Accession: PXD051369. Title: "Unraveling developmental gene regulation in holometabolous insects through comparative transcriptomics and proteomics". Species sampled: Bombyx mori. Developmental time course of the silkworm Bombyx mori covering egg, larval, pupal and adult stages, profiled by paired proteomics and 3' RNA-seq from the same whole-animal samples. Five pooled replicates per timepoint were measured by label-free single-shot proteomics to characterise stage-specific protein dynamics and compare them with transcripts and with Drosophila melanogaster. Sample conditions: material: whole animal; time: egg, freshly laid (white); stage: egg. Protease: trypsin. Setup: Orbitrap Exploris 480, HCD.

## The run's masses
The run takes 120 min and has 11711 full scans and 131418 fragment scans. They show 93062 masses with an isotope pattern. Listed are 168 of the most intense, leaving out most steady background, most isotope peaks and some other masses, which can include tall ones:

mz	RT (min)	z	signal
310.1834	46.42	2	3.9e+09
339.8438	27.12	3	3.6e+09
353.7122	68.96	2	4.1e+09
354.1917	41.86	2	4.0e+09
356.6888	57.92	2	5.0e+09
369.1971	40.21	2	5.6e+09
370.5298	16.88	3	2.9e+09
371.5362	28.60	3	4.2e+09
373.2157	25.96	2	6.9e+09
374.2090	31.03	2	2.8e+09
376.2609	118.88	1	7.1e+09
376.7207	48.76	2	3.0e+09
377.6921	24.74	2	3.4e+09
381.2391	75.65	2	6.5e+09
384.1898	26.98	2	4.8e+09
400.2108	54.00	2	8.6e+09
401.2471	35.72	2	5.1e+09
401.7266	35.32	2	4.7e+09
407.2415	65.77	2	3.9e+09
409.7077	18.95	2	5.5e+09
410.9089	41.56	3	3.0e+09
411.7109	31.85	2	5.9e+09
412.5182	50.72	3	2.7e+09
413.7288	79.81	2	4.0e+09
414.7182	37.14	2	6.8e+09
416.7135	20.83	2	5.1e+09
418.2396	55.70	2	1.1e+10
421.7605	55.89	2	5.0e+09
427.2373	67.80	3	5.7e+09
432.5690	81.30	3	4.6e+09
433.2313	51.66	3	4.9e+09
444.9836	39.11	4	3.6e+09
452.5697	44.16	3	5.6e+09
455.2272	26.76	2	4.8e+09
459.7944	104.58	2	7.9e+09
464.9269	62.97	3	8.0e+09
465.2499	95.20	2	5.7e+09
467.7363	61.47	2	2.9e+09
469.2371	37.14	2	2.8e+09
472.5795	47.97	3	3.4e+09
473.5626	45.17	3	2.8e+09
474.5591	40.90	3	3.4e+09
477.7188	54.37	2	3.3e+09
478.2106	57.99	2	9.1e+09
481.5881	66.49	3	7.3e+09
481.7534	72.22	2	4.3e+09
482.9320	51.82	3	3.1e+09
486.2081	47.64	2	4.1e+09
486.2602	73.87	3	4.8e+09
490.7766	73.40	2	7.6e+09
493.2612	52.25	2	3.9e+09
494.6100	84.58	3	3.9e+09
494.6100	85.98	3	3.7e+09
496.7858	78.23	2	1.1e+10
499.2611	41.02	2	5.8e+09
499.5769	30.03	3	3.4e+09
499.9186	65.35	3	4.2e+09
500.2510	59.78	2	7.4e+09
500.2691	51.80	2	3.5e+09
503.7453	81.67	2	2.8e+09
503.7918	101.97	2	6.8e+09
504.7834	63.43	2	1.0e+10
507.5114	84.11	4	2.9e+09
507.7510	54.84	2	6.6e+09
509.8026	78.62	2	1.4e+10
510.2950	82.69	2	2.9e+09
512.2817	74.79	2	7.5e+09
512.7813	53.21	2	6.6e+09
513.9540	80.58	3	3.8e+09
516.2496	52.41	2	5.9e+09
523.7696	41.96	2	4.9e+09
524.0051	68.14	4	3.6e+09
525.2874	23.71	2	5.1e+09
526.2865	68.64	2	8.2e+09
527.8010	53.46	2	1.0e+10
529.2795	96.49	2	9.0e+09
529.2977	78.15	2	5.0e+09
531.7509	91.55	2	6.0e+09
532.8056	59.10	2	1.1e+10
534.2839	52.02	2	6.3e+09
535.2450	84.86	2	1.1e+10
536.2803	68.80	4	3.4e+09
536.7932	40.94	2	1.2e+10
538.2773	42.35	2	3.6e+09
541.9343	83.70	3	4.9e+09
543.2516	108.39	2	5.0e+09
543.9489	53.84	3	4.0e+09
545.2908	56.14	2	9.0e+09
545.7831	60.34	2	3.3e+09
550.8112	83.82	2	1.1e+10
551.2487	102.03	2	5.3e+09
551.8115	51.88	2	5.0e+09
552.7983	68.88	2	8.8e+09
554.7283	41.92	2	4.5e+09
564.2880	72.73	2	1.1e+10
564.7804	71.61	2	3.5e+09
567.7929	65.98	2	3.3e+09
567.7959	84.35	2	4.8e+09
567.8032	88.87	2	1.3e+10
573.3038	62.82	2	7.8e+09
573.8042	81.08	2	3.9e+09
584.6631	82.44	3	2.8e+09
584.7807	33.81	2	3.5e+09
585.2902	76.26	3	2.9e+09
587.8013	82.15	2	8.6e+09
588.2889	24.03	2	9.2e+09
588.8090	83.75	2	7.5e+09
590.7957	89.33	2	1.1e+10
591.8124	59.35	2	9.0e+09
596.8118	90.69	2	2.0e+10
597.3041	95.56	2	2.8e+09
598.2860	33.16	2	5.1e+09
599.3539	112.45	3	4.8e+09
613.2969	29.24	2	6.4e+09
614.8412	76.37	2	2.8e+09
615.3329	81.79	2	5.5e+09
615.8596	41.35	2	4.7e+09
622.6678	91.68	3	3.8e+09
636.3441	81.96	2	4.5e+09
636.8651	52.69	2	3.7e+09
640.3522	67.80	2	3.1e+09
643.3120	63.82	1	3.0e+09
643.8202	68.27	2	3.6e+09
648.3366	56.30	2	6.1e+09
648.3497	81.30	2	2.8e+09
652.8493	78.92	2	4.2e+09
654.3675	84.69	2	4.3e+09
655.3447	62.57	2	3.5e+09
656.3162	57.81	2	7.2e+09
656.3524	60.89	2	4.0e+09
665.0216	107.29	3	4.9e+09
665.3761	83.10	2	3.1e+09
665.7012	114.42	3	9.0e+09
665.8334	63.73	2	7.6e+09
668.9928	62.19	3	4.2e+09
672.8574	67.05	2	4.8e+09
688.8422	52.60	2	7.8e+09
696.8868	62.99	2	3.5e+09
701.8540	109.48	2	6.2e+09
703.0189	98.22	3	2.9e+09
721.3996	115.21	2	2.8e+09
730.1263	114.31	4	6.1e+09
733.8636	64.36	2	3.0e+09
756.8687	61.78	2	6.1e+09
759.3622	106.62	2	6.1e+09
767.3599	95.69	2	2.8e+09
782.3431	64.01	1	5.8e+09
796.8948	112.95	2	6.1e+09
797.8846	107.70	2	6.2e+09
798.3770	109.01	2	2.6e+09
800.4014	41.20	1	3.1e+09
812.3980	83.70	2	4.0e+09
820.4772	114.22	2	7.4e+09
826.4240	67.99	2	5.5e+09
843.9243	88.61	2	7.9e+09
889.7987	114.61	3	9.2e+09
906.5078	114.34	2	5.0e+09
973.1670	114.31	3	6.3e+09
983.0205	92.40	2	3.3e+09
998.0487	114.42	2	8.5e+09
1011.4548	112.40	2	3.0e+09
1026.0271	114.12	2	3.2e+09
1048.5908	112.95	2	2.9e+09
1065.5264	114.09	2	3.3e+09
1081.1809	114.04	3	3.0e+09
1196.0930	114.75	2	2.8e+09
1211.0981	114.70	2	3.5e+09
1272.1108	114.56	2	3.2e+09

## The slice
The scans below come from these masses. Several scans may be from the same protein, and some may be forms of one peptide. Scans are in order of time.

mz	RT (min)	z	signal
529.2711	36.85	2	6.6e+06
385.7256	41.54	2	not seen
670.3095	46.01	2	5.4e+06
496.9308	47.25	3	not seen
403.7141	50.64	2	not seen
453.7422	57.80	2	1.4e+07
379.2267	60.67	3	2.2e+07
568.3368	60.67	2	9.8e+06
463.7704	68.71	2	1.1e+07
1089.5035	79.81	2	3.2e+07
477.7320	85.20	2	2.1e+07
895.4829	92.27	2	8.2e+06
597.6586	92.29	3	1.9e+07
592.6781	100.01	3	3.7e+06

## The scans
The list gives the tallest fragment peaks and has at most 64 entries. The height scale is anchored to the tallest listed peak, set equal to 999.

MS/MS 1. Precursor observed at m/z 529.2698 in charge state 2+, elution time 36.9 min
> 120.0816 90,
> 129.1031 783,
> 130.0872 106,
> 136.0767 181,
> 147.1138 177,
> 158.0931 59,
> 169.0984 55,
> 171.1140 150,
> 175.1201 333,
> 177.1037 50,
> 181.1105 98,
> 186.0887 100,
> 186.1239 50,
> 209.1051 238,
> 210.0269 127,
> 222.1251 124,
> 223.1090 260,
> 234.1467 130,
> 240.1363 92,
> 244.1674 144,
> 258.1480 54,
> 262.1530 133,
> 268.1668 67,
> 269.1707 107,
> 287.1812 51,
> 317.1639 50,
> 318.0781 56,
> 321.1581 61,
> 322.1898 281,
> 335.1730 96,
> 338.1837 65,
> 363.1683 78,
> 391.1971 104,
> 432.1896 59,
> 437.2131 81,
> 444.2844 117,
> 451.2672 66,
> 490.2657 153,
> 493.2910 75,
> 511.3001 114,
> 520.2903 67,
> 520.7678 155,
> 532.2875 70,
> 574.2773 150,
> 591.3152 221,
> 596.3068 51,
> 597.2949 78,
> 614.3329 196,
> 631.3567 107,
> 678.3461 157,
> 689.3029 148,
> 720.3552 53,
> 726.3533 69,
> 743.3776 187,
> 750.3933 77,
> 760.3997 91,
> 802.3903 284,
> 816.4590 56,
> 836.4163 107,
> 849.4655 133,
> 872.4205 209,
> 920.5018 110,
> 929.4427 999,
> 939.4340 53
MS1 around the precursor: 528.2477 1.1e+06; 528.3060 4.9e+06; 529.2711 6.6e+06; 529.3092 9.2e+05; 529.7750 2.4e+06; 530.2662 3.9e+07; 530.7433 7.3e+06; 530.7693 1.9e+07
Ions assigned:
175.12	y1
338.18	y2
451.27	y3
614.33	y4
743.38	y5
872.42	y6
929.44	y7
186.12	b2
720.36	b6
158.09	y1-NH3
321.16	y2-NH3
726.35	y5-NH3
169.10	b2-NH3
136.08	Y immonium
Leading candidate: KGEEYIYR
Posterior probability: 0.99
Next best: -

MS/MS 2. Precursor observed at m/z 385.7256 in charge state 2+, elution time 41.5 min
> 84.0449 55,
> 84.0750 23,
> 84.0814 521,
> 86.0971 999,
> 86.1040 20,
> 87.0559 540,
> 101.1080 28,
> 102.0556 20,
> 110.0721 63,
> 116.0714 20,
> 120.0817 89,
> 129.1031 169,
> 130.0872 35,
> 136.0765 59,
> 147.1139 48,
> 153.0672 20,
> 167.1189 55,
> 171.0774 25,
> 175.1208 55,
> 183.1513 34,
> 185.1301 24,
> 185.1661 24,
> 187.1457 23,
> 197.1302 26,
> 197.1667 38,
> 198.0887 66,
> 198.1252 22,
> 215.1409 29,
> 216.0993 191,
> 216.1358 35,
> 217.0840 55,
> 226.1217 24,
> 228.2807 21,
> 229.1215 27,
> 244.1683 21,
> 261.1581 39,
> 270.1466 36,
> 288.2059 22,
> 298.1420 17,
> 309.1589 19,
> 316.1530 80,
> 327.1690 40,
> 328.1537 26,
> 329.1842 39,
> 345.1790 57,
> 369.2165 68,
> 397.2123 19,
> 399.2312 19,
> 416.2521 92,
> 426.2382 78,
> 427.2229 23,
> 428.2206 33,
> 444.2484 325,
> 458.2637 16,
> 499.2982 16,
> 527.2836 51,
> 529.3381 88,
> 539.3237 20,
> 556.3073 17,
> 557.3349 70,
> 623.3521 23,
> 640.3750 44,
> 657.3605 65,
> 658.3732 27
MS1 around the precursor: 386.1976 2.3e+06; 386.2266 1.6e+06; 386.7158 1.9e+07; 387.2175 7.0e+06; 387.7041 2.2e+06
Ions assigned: -
Leading candidate: no confident match

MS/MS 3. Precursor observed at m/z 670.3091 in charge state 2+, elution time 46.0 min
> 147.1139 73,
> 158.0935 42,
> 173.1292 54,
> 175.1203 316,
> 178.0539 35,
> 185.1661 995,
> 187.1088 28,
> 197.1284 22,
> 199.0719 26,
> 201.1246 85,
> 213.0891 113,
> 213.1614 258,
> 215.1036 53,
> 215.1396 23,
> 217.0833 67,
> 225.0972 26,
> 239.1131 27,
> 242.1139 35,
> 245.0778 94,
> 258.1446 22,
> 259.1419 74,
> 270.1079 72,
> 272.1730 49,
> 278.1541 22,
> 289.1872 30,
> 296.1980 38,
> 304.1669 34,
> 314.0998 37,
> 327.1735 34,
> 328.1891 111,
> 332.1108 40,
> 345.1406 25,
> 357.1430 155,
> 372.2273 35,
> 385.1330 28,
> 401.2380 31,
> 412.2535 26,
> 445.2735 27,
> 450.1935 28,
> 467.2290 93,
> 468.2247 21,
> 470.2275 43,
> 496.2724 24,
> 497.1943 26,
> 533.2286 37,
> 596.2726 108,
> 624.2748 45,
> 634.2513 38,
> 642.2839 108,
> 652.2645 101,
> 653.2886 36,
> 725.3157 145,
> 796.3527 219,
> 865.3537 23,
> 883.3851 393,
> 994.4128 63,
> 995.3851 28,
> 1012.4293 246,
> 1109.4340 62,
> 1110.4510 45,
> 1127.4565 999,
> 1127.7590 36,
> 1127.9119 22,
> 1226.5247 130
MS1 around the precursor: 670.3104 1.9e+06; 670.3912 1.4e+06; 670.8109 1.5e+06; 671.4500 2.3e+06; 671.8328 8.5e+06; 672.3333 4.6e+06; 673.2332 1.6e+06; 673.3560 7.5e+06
Ions assigned:
175.12	y1
304.17	y2
467.23	y3
596.27	y4
725.32	y5
796.35	y6
883.39	y7
1012.43	y8
1127.46	y9
1226.52	y10
213.16	b2
328.19	b3
158.09	y1-NH3
994.41	y8-H2O
185.17	a2
187.11	int(VD-CO)
199.07	int(ES-H2O)
215.10	int(VD)
217.08	int(ES)
245.08	int(DE)
314.10	int(DES-H2O)
332.11	int(DES)
Leading candidate: LVDESAEEYER
Posterior probability: 0.99
Next best: -

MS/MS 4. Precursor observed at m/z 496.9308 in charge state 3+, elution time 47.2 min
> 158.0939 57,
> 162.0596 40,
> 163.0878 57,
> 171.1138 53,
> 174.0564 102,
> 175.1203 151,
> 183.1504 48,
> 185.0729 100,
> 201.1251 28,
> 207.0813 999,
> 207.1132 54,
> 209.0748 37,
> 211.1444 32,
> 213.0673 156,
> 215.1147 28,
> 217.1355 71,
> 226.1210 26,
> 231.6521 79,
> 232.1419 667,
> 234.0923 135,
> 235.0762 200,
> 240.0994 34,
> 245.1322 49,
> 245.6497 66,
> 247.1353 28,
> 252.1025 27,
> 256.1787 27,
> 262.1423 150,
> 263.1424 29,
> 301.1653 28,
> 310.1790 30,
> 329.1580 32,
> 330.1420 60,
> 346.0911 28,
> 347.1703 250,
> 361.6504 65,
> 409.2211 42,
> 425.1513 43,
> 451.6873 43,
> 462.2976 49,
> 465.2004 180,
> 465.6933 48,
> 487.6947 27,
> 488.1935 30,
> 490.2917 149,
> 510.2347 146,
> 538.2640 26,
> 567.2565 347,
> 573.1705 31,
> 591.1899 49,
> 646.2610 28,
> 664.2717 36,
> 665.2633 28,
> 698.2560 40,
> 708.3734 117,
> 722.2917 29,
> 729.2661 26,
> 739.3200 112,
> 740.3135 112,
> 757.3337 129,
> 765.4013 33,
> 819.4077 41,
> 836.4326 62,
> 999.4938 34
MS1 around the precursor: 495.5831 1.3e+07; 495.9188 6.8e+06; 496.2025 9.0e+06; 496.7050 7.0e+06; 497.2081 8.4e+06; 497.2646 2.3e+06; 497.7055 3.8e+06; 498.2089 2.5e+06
Ions assigned:
175.12	y1
409.22	y3
538.26	y4
708.37	y6
836.43	y7
999.49	y8
256.18	b2
490.29	b4
245.65	b4++
158.09	y1-NH3
819.41	y7-NH3
462.30	a4
Leading candidate: RVPHYQGLEYAR
Posterior probability: 0.90
Next best: -

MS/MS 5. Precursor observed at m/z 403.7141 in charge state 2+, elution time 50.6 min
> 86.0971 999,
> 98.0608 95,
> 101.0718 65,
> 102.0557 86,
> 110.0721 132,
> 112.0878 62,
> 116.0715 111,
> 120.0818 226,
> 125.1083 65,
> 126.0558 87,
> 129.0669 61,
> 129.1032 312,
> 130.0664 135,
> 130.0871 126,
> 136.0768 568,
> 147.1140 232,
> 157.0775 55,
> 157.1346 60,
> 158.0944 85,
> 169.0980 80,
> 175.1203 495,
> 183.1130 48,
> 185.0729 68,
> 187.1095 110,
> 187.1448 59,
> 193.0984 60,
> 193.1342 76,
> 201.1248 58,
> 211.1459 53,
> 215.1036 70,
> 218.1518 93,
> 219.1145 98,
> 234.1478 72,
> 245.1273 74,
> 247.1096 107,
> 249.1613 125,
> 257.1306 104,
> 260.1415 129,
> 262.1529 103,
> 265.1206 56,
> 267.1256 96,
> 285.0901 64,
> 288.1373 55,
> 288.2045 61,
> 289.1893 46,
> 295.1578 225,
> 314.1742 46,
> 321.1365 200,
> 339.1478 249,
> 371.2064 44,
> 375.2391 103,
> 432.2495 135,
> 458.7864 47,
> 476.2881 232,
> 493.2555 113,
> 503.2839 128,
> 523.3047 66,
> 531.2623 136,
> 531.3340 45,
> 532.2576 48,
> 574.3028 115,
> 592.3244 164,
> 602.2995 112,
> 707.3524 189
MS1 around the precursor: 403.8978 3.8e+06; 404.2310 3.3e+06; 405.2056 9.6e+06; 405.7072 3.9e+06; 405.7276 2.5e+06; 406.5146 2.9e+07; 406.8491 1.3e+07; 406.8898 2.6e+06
Ions assigned:
175.12	y1
493.26	y4
592.32	y5
707.35	y6
215.10	b2
314.17	b3
158.09	y1-NH3
187.11	a2
112.09	R-NH3 immonium
120.08	F immonium
Leading candidate: VDVGNFR
Posterior probability: 0.95
Next best: -

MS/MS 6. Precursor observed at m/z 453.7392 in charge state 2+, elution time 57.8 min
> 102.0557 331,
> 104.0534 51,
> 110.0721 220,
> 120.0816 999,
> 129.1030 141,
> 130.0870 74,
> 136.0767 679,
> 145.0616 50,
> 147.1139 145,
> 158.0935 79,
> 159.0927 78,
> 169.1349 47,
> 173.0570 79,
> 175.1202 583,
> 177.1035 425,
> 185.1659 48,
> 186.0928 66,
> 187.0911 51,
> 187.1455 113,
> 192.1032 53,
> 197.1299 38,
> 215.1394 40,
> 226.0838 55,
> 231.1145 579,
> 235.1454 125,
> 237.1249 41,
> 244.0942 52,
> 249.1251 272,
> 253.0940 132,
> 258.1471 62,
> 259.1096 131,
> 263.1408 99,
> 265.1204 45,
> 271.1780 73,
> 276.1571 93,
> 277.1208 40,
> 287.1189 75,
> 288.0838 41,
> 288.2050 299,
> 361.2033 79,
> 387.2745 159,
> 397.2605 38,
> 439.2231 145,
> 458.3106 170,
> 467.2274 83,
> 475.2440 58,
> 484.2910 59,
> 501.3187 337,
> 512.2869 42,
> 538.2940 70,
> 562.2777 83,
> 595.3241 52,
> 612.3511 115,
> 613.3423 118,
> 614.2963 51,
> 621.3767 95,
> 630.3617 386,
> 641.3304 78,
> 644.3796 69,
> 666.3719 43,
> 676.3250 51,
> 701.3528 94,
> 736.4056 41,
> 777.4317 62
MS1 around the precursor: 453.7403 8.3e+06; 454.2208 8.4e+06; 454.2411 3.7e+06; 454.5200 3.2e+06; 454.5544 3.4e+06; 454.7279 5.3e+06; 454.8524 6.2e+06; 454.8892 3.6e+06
Ions assigned:
175.12	y1
288.21	y2
387.27	y3
501.32	y4
630.36	y5
777.43	y6
277.12	b2
158.09	y1-NH3
271.18	y2-NH3
484.29	y4-NH3
612.35	y5-H2O
259.11	b2-H2O
102.06	a1
249.13	a2
226.08	int(EN-H2O)
244.09	int(EN)
120.08	F immonium
Leading candidate: EFENVIR
Posterior probability: 0.99
Next best: -
Probably mixed in: TIHDFANSNWR (3+), giving b2 215.14, y2 361.20, b4 467.23, y3 475.24, y4 562.28, b5 614.30, y5 676.33

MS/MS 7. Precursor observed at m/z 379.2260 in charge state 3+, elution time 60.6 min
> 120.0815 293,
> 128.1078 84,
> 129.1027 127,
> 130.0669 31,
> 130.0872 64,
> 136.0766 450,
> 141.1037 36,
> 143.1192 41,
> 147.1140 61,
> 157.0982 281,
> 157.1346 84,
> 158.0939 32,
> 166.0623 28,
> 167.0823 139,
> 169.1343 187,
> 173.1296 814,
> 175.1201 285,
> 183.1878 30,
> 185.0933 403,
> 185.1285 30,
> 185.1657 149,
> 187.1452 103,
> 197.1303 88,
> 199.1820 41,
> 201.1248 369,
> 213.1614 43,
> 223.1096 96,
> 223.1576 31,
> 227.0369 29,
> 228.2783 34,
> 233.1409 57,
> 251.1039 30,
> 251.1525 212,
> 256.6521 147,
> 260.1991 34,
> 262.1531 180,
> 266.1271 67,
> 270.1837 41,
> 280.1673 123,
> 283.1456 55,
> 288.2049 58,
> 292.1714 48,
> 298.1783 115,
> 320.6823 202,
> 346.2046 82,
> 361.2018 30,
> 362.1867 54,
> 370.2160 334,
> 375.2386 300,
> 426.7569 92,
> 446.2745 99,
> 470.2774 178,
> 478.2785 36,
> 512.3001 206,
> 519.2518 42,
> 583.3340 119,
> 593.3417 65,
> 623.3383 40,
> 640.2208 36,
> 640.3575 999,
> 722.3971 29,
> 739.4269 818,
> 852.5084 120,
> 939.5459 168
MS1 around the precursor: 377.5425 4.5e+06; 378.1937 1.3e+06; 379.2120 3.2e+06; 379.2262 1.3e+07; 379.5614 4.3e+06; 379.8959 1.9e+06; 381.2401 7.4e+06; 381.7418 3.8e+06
Ions assigned:
175.12	y1
262.15	y2
375.24	y3
512.30	y4
256.65	y4++
583.33	y5
292.17	y5++
640.36	y6
320.68	y6++
739.43	y7
370.22	y7++
852.51	y8
426.76	y8++
939.55	y9
470.28	y9++
346.20	y10+++
197.13	b2
158.09	y1-NH3
623.34	y6-NH3
722.40	y7-NH3
169.13	a2
129.10	int(VG-CO)
157.10	int(VG)
167.08	int(PS-H2O)
173.13	int(SI-CO)
185.09	int(PS)
185.17	int(IV-CO)
201.12	int(SI)
213.16	int(IV)
223.16	int(HL-CO)
251.15	int(HL)
266.13	int(GAH)
270.18	int(IVG)
280.17	int(PSI-H2O)
298.18	int(PSI)
Leading candidate: VPSIVGAHLSR
Posterior probability: 0.99
Next best: -

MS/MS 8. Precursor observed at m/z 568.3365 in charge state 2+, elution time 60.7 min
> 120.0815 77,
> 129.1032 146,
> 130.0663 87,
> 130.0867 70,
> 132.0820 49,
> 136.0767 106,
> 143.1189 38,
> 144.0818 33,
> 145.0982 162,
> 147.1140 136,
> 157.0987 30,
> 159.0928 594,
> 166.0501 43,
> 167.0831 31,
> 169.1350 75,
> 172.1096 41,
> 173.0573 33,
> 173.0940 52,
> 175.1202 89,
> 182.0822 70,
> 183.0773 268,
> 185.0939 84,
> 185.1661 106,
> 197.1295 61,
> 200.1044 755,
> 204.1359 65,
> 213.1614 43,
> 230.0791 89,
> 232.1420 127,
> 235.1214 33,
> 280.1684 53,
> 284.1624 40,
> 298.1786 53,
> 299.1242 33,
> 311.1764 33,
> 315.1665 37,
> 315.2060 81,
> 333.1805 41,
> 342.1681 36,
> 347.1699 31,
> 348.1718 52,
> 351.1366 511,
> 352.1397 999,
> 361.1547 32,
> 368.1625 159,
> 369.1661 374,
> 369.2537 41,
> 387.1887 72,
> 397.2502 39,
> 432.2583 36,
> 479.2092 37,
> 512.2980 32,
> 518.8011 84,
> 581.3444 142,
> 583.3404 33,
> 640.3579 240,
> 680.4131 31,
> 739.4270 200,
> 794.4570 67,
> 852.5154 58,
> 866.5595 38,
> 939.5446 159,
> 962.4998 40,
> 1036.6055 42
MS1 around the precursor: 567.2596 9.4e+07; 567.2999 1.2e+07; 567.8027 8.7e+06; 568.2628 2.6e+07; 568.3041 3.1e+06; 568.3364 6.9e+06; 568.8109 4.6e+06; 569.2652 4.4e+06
Same neutral mass as scan 7, at another charge and at about the same time. Recurring here: that scan's b2, y1, y4, y5, y6, y7, y8 and y9.
Ions assigned:
175.12	y1
512.30	y4
583.34	y5
640.36	y6
739.43	y7
852.52	y8
939.54	y9
1036.61	y10
518.80	y10++
197.13	b2
284.16	b3
397.25	b4
169.14	a2
369.25	a4
Leading candidate: VPSIVGAHLSR
Posterior probability: 0.99
Next best: -

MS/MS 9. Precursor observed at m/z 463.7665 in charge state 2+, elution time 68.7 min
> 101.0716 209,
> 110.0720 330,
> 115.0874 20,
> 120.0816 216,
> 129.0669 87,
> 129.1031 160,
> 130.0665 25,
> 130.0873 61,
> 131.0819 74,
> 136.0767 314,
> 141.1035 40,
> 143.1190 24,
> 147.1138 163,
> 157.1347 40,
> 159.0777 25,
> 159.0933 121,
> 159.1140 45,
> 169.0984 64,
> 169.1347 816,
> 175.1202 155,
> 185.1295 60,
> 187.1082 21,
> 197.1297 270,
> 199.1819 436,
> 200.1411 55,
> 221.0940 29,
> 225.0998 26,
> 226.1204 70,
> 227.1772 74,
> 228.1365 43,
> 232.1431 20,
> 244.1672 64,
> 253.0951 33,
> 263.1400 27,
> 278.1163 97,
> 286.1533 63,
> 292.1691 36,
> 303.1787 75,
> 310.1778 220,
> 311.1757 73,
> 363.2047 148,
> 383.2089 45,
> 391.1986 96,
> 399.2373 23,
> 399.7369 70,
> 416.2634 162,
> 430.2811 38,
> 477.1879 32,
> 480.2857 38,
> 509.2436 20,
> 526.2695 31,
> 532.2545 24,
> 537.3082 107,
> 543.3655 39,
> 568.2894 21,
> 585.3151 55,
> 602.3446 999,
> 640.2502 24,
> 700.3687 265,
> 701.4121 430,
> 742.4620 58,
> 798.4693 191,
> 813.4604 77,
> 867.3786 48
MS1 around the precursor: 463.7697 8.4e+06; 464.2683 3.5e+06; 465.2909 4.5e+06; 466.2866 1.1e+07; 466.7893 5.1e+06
Ions assigned:
175.12	y1
303.18	y2
416.26	y3
602.34	y4
701.41	y5
798.47	y6
399.74	y6++
129.07	b2
226.12	b3
286.15	y2-NH3
399.24	y3-NH3
585.32	y4-NH3
101.07	a2
383.21	int(PVW)
159.09	W immonium
Leading candidate: GAPVWLQR
Posterior probability: 0.99
Next best: -
Probably mixed in: LLYGGIYK (2+), giving y1 147.11, b2 227.18, y2 310.18, y4 480.29, y5 537.31, y6 700.37, y7 813.46

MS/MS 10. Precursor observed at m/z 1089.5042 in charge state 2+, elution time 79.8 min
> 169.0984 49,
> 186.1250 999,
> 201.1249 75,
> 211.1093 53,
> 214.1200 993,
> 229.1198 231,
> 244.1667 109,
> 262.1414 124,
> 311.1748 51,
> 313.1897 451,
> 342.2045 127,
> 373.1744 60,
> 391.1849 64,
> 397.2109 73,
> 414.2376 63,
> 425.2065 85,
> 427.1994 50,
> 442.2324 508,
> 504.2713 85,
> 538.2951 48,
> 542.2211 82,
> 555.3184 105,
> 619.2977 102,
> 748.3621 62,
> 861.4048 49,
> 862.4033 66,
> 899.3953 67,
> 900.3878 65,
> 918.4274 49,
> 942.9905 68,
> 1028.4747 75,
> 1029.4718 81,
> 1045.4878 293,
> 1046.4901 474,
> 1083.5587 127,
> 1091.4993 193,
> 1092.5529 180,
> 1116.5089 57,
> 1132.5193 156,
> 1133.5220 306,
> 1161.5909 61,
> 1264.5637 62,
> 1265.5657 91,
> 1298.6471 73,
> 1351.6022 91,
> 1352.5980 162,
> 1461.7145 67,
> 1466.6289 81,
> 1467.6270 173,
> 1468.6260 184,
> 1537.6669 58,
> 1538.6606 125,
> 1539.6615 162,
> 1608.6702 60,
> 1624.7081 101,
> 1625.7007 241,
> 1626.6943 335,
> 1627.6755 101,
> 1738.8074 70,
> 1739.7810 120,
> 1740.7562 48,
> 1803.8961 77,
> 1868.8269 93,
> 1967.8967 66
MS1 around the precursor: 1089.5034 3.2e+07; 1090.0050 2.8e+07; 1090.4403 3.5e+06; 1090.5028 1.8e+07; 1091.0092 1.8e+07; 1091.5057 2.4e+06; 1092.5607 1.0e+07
Ions assigned: -
Leading candidate: no confident match

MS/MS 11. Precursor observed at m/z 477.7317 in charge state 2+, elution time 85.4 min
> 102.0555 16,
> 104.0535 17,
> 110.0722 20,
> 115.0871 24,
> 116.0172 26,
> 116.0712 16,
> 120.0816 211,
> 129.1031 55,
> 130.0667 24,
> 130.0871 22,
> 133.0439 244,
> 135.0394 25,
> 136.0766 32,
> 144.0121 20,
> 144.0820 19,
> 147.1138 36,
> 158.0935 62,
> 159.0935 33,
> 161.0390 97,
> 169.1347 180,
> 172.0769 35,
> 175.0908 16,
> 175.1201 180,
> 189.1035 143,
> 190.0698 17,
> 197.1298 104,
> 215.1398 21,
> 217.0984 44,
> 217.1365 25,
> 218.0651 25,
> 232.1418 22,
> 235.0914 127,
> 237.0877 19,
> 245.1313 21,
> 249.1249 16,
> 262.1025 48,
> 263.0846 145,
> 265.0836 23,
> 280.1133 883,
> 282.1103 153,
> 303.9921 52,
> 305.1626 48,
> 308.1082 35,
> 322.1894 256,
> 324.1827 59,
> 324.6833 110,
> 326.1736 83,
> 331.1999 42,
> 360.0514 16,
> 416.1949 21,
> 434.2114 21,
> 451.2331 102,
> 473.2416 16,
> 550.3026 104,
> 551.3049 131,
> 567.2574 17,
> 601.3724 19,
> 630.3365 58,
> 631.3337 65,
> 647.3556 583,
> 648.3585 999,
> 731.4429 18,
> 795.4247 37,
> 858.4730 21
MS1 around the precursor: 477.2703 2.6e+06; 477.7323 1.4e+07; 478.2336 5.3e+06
Ions assigned:
175.12	y1
322.19	y2
550.30	y4
647.36	y5
324.18	y5++
308.11	b2
158.09	y1-NH3
305.16	y2-NH3
133.04	a1
280.11	a2
217.14	int(FP-CO)
245.13	int(FP)
326.17	int(PDL)
473.24	int(FPDL)
120.08	F immonium
Leading candidate: C(cam)FPDLFR
Posterior probability: 0.98
Next best: -

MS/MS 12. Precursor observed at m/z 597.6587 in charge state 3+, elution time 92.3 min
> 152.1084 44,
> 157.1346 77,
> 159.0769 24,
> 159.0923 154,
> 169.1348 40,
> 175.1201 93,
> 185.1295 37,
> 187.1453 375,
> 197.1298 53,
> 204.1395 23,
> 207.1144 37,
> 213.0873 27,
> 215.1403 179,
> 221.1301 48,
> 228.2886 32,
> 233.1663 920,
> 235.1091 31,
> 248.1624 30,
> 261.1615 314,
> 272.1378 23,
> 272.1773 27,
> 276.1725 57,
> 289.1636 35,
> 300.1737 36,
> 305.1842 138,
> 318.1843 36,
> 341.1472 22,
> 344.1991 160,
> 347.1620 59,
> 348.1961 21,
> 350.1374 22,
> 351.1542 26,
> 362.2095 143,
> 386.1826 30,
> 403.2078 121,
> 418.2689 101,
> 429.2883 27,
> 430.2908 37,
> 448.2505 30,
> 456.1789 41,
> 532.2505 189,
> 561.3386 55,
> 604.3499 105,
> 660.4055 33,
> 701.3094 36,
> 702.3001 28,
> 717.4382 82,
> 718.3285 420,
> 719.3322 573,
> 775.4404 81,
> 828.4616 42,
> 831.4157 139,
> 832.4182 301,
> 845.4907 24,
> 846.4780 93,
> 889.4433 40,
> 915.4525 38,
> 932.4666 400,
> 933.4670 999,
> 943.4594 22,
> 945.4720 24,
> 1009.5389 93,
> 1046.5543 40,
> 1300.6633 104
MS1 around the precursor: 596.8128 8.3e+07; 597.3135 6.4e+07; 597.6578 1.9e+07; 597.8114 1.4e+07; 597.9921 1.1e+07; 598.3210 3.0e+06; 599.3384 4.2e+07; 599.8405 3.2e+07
Ions assigned:
248.16	y2
305.18	y3
418.27	y4
604.35	y5
717.44	y6
845.49	y7
1300.66	y11
215.14	b2
362.21	b3
945.47	b8
828.46	y7-NH3
197.13	b2-H2O
344.20	b3-H2O
187.15	a2
341.15	int(PDQ)
456.18	int(PDQD)
159.09	W immonium
Leading candidate: LTFKPDQDQLWLGTK picked at isotope +1
Posterior probability: 0.99
Next best: -

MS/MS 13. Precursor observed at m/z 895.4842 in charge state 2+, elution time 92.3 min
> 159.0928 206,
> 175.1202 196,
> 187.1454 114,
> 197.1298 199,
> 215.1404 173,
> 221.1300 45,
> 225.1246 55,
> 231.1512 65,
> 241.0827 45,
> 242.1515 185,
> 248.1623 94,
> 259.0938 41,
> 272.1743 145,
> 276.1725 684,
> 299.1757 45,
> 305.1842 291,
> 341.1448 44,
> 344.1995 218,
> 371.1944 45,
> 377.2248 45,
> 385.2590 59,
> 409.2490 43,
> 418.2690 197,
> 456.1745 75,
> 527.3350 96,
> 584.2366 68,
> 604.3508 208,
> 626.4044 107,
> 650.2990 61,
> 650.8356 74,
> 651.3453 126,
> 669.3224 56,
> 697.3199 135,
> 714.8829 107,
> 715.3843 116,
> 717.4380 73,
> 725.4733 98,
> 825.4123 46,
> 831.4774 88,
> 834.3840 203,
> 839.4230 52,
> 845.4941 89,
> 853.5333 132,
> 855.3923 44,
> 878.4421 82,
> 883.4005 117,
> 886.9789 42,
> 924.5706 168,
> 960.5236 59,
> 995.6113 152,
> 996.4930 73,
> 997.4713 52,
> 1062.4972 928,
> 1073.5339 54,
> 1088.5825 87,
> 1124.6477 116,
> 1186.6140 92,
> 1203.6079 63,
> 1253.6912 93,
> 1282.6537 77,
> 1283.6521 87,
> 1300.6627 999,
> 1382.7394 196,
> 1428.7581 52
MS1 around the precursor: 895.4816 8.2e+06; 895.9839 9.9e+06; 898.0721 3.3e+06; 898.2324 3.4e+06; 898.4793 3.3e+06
Ions assigned:
248.16	y2
305.18	y3
418.27	y4
604.35	y5
717.44	y6
845.49	y7
960.52	y8
1088.58	y9
1203.61	y10
1300.66	y11
650.84	y11++
1428.76	y12
714.88	y12++
215.14	b2
1073.53	b9
1186.61	b10
1282.65	y11-H2O
197.13	b2-H2O
344.20	b3-H2O
187.15	a2
886.98	precursor-NH3++
242.15	int(QL)
276.17	int(FK)
456.17	int(PDQD)
584.24	int(PDQDQ)
697.32	int(PDQDQL)
159.09	W immonium
715.38	y12++ isotope
1283.65	y11-H2O isotope
Leading candidate: LTFKPDQDQLWLGTK
Posterior probability: 0.99
Next best: -

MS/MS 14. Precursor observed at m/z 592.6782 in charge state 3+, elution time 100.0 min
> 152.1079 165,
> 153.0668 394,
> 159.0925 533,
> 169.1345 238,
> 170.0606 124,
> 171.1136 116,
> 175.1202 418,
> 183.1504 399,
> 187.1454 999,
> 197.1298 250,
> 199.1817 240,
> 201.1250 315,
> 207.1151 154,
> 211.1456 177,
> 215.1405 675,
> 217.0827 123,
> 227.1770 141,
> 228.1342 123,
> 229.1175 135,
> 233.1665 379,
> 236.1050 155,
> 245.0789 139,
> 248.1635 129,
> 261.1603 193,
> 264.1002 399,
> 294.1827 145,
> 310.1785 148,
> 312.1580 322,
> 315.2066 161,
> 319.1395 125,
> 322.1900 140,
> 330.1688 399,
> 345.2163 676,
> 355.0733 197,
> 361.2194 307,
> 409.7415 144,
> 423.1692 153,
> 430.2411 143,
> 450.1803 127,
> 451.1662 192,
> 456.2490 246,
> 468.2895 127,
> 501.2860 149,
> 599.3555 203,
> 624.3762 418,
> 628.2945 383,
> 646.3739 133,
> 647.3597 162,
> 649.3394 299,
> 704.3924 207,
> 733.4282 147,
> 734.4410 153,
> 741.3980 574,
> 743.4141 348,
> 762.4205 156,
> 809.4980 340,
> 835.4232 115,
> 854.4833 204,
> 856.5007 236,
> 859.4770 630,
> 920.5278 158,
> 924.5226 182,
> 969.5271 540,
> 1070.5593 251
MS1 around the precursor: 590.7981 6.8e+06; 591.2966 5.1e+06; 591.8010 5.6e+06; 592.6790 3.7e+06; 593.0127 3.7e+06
Ions assigned:
261.16	y2
649.34	y6
762.42	y7
859.48	y8
430.24	y8++
624.38	b6
361.22	b7++
409.74	b8++
704.39	b7-NH3
599.36	b12-NH3++
Leading candidate: GVKEPLPPVPLSGMLNK
Posterior probability: 0.90
Next best: -
Probably mixed in: LTDILGNFYK (2+), giving b2 215.14, y2 310.18, b3 330.17, y6 741.40, y7 854.48, y9 1070.56

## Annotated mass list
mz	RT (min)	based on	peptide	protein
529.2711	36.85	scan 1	KGEEYIYR	acylaminoacyl-peptidase (A0A8R2M341)
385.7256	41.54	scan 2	unknown	-
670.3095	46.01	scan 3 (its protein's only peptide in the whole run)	LVDESAEEYER	GPN-loop GTPase (A0A8R2R6J5) (rests on one peptide)
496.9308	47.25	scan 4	RVPHYQGLEYAR	acylaminoacyl-peptidase (A0A8R2M341)
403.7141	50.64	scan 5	VDVGNFR	DUF3456 domain-containing protein (A0A8R2AGH3)
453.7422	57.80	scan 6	EFENVIR	acylaminoacyl-peptidase (A0A8R2M341)
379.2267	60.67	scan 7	VPSIVGAHLSR	acylaminoacyl-peptidase (A0A8R2M341)
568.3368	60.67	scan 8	VPSIVGAHLSR	acylaminoacyl-peptidase (A0A8R2M341)
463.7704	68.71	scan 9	GAPVWLQR	acylaminoacyl-peptidase (A0A8R2M341)
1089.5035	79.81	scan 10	unknown	-
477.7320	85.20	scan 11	C(cam)FPDLFR	acylaminoacyl-peptidase (A0A8R2M341)
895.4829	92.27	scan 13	LTFKPDQDQLWLGTK	Ubiquitin-like domain-containing protein (A0A8R2QVD7)
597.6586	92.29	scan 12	LTFKPDQDQLWLGTK picked at isotope +1	Ubiquitin-like domain-containing protein (A0A8R2QVD7)
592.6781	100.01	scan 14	GVKEPLPPVPLSGMLNK	Ubiquitin-like domain-containing protein (A0A8R2QVD7)

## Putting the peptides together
- Scans 1, 4, 6, 7, 8, 9 and 11: 6 peptides of acylaminoacyl-peptidase (101747101, A0A8R2M341). These scans cover residues 4-10, 18-28, 178-185, 288-295, 578-584 and 656-667 of its 710 residues.
- Scans 12, 13 and 14: 2 peptides of Ubiquitin-like domain-containing protein (A0A8R2QVD7). These scans cover residues 188-204 and 211-225 of its 289 residues.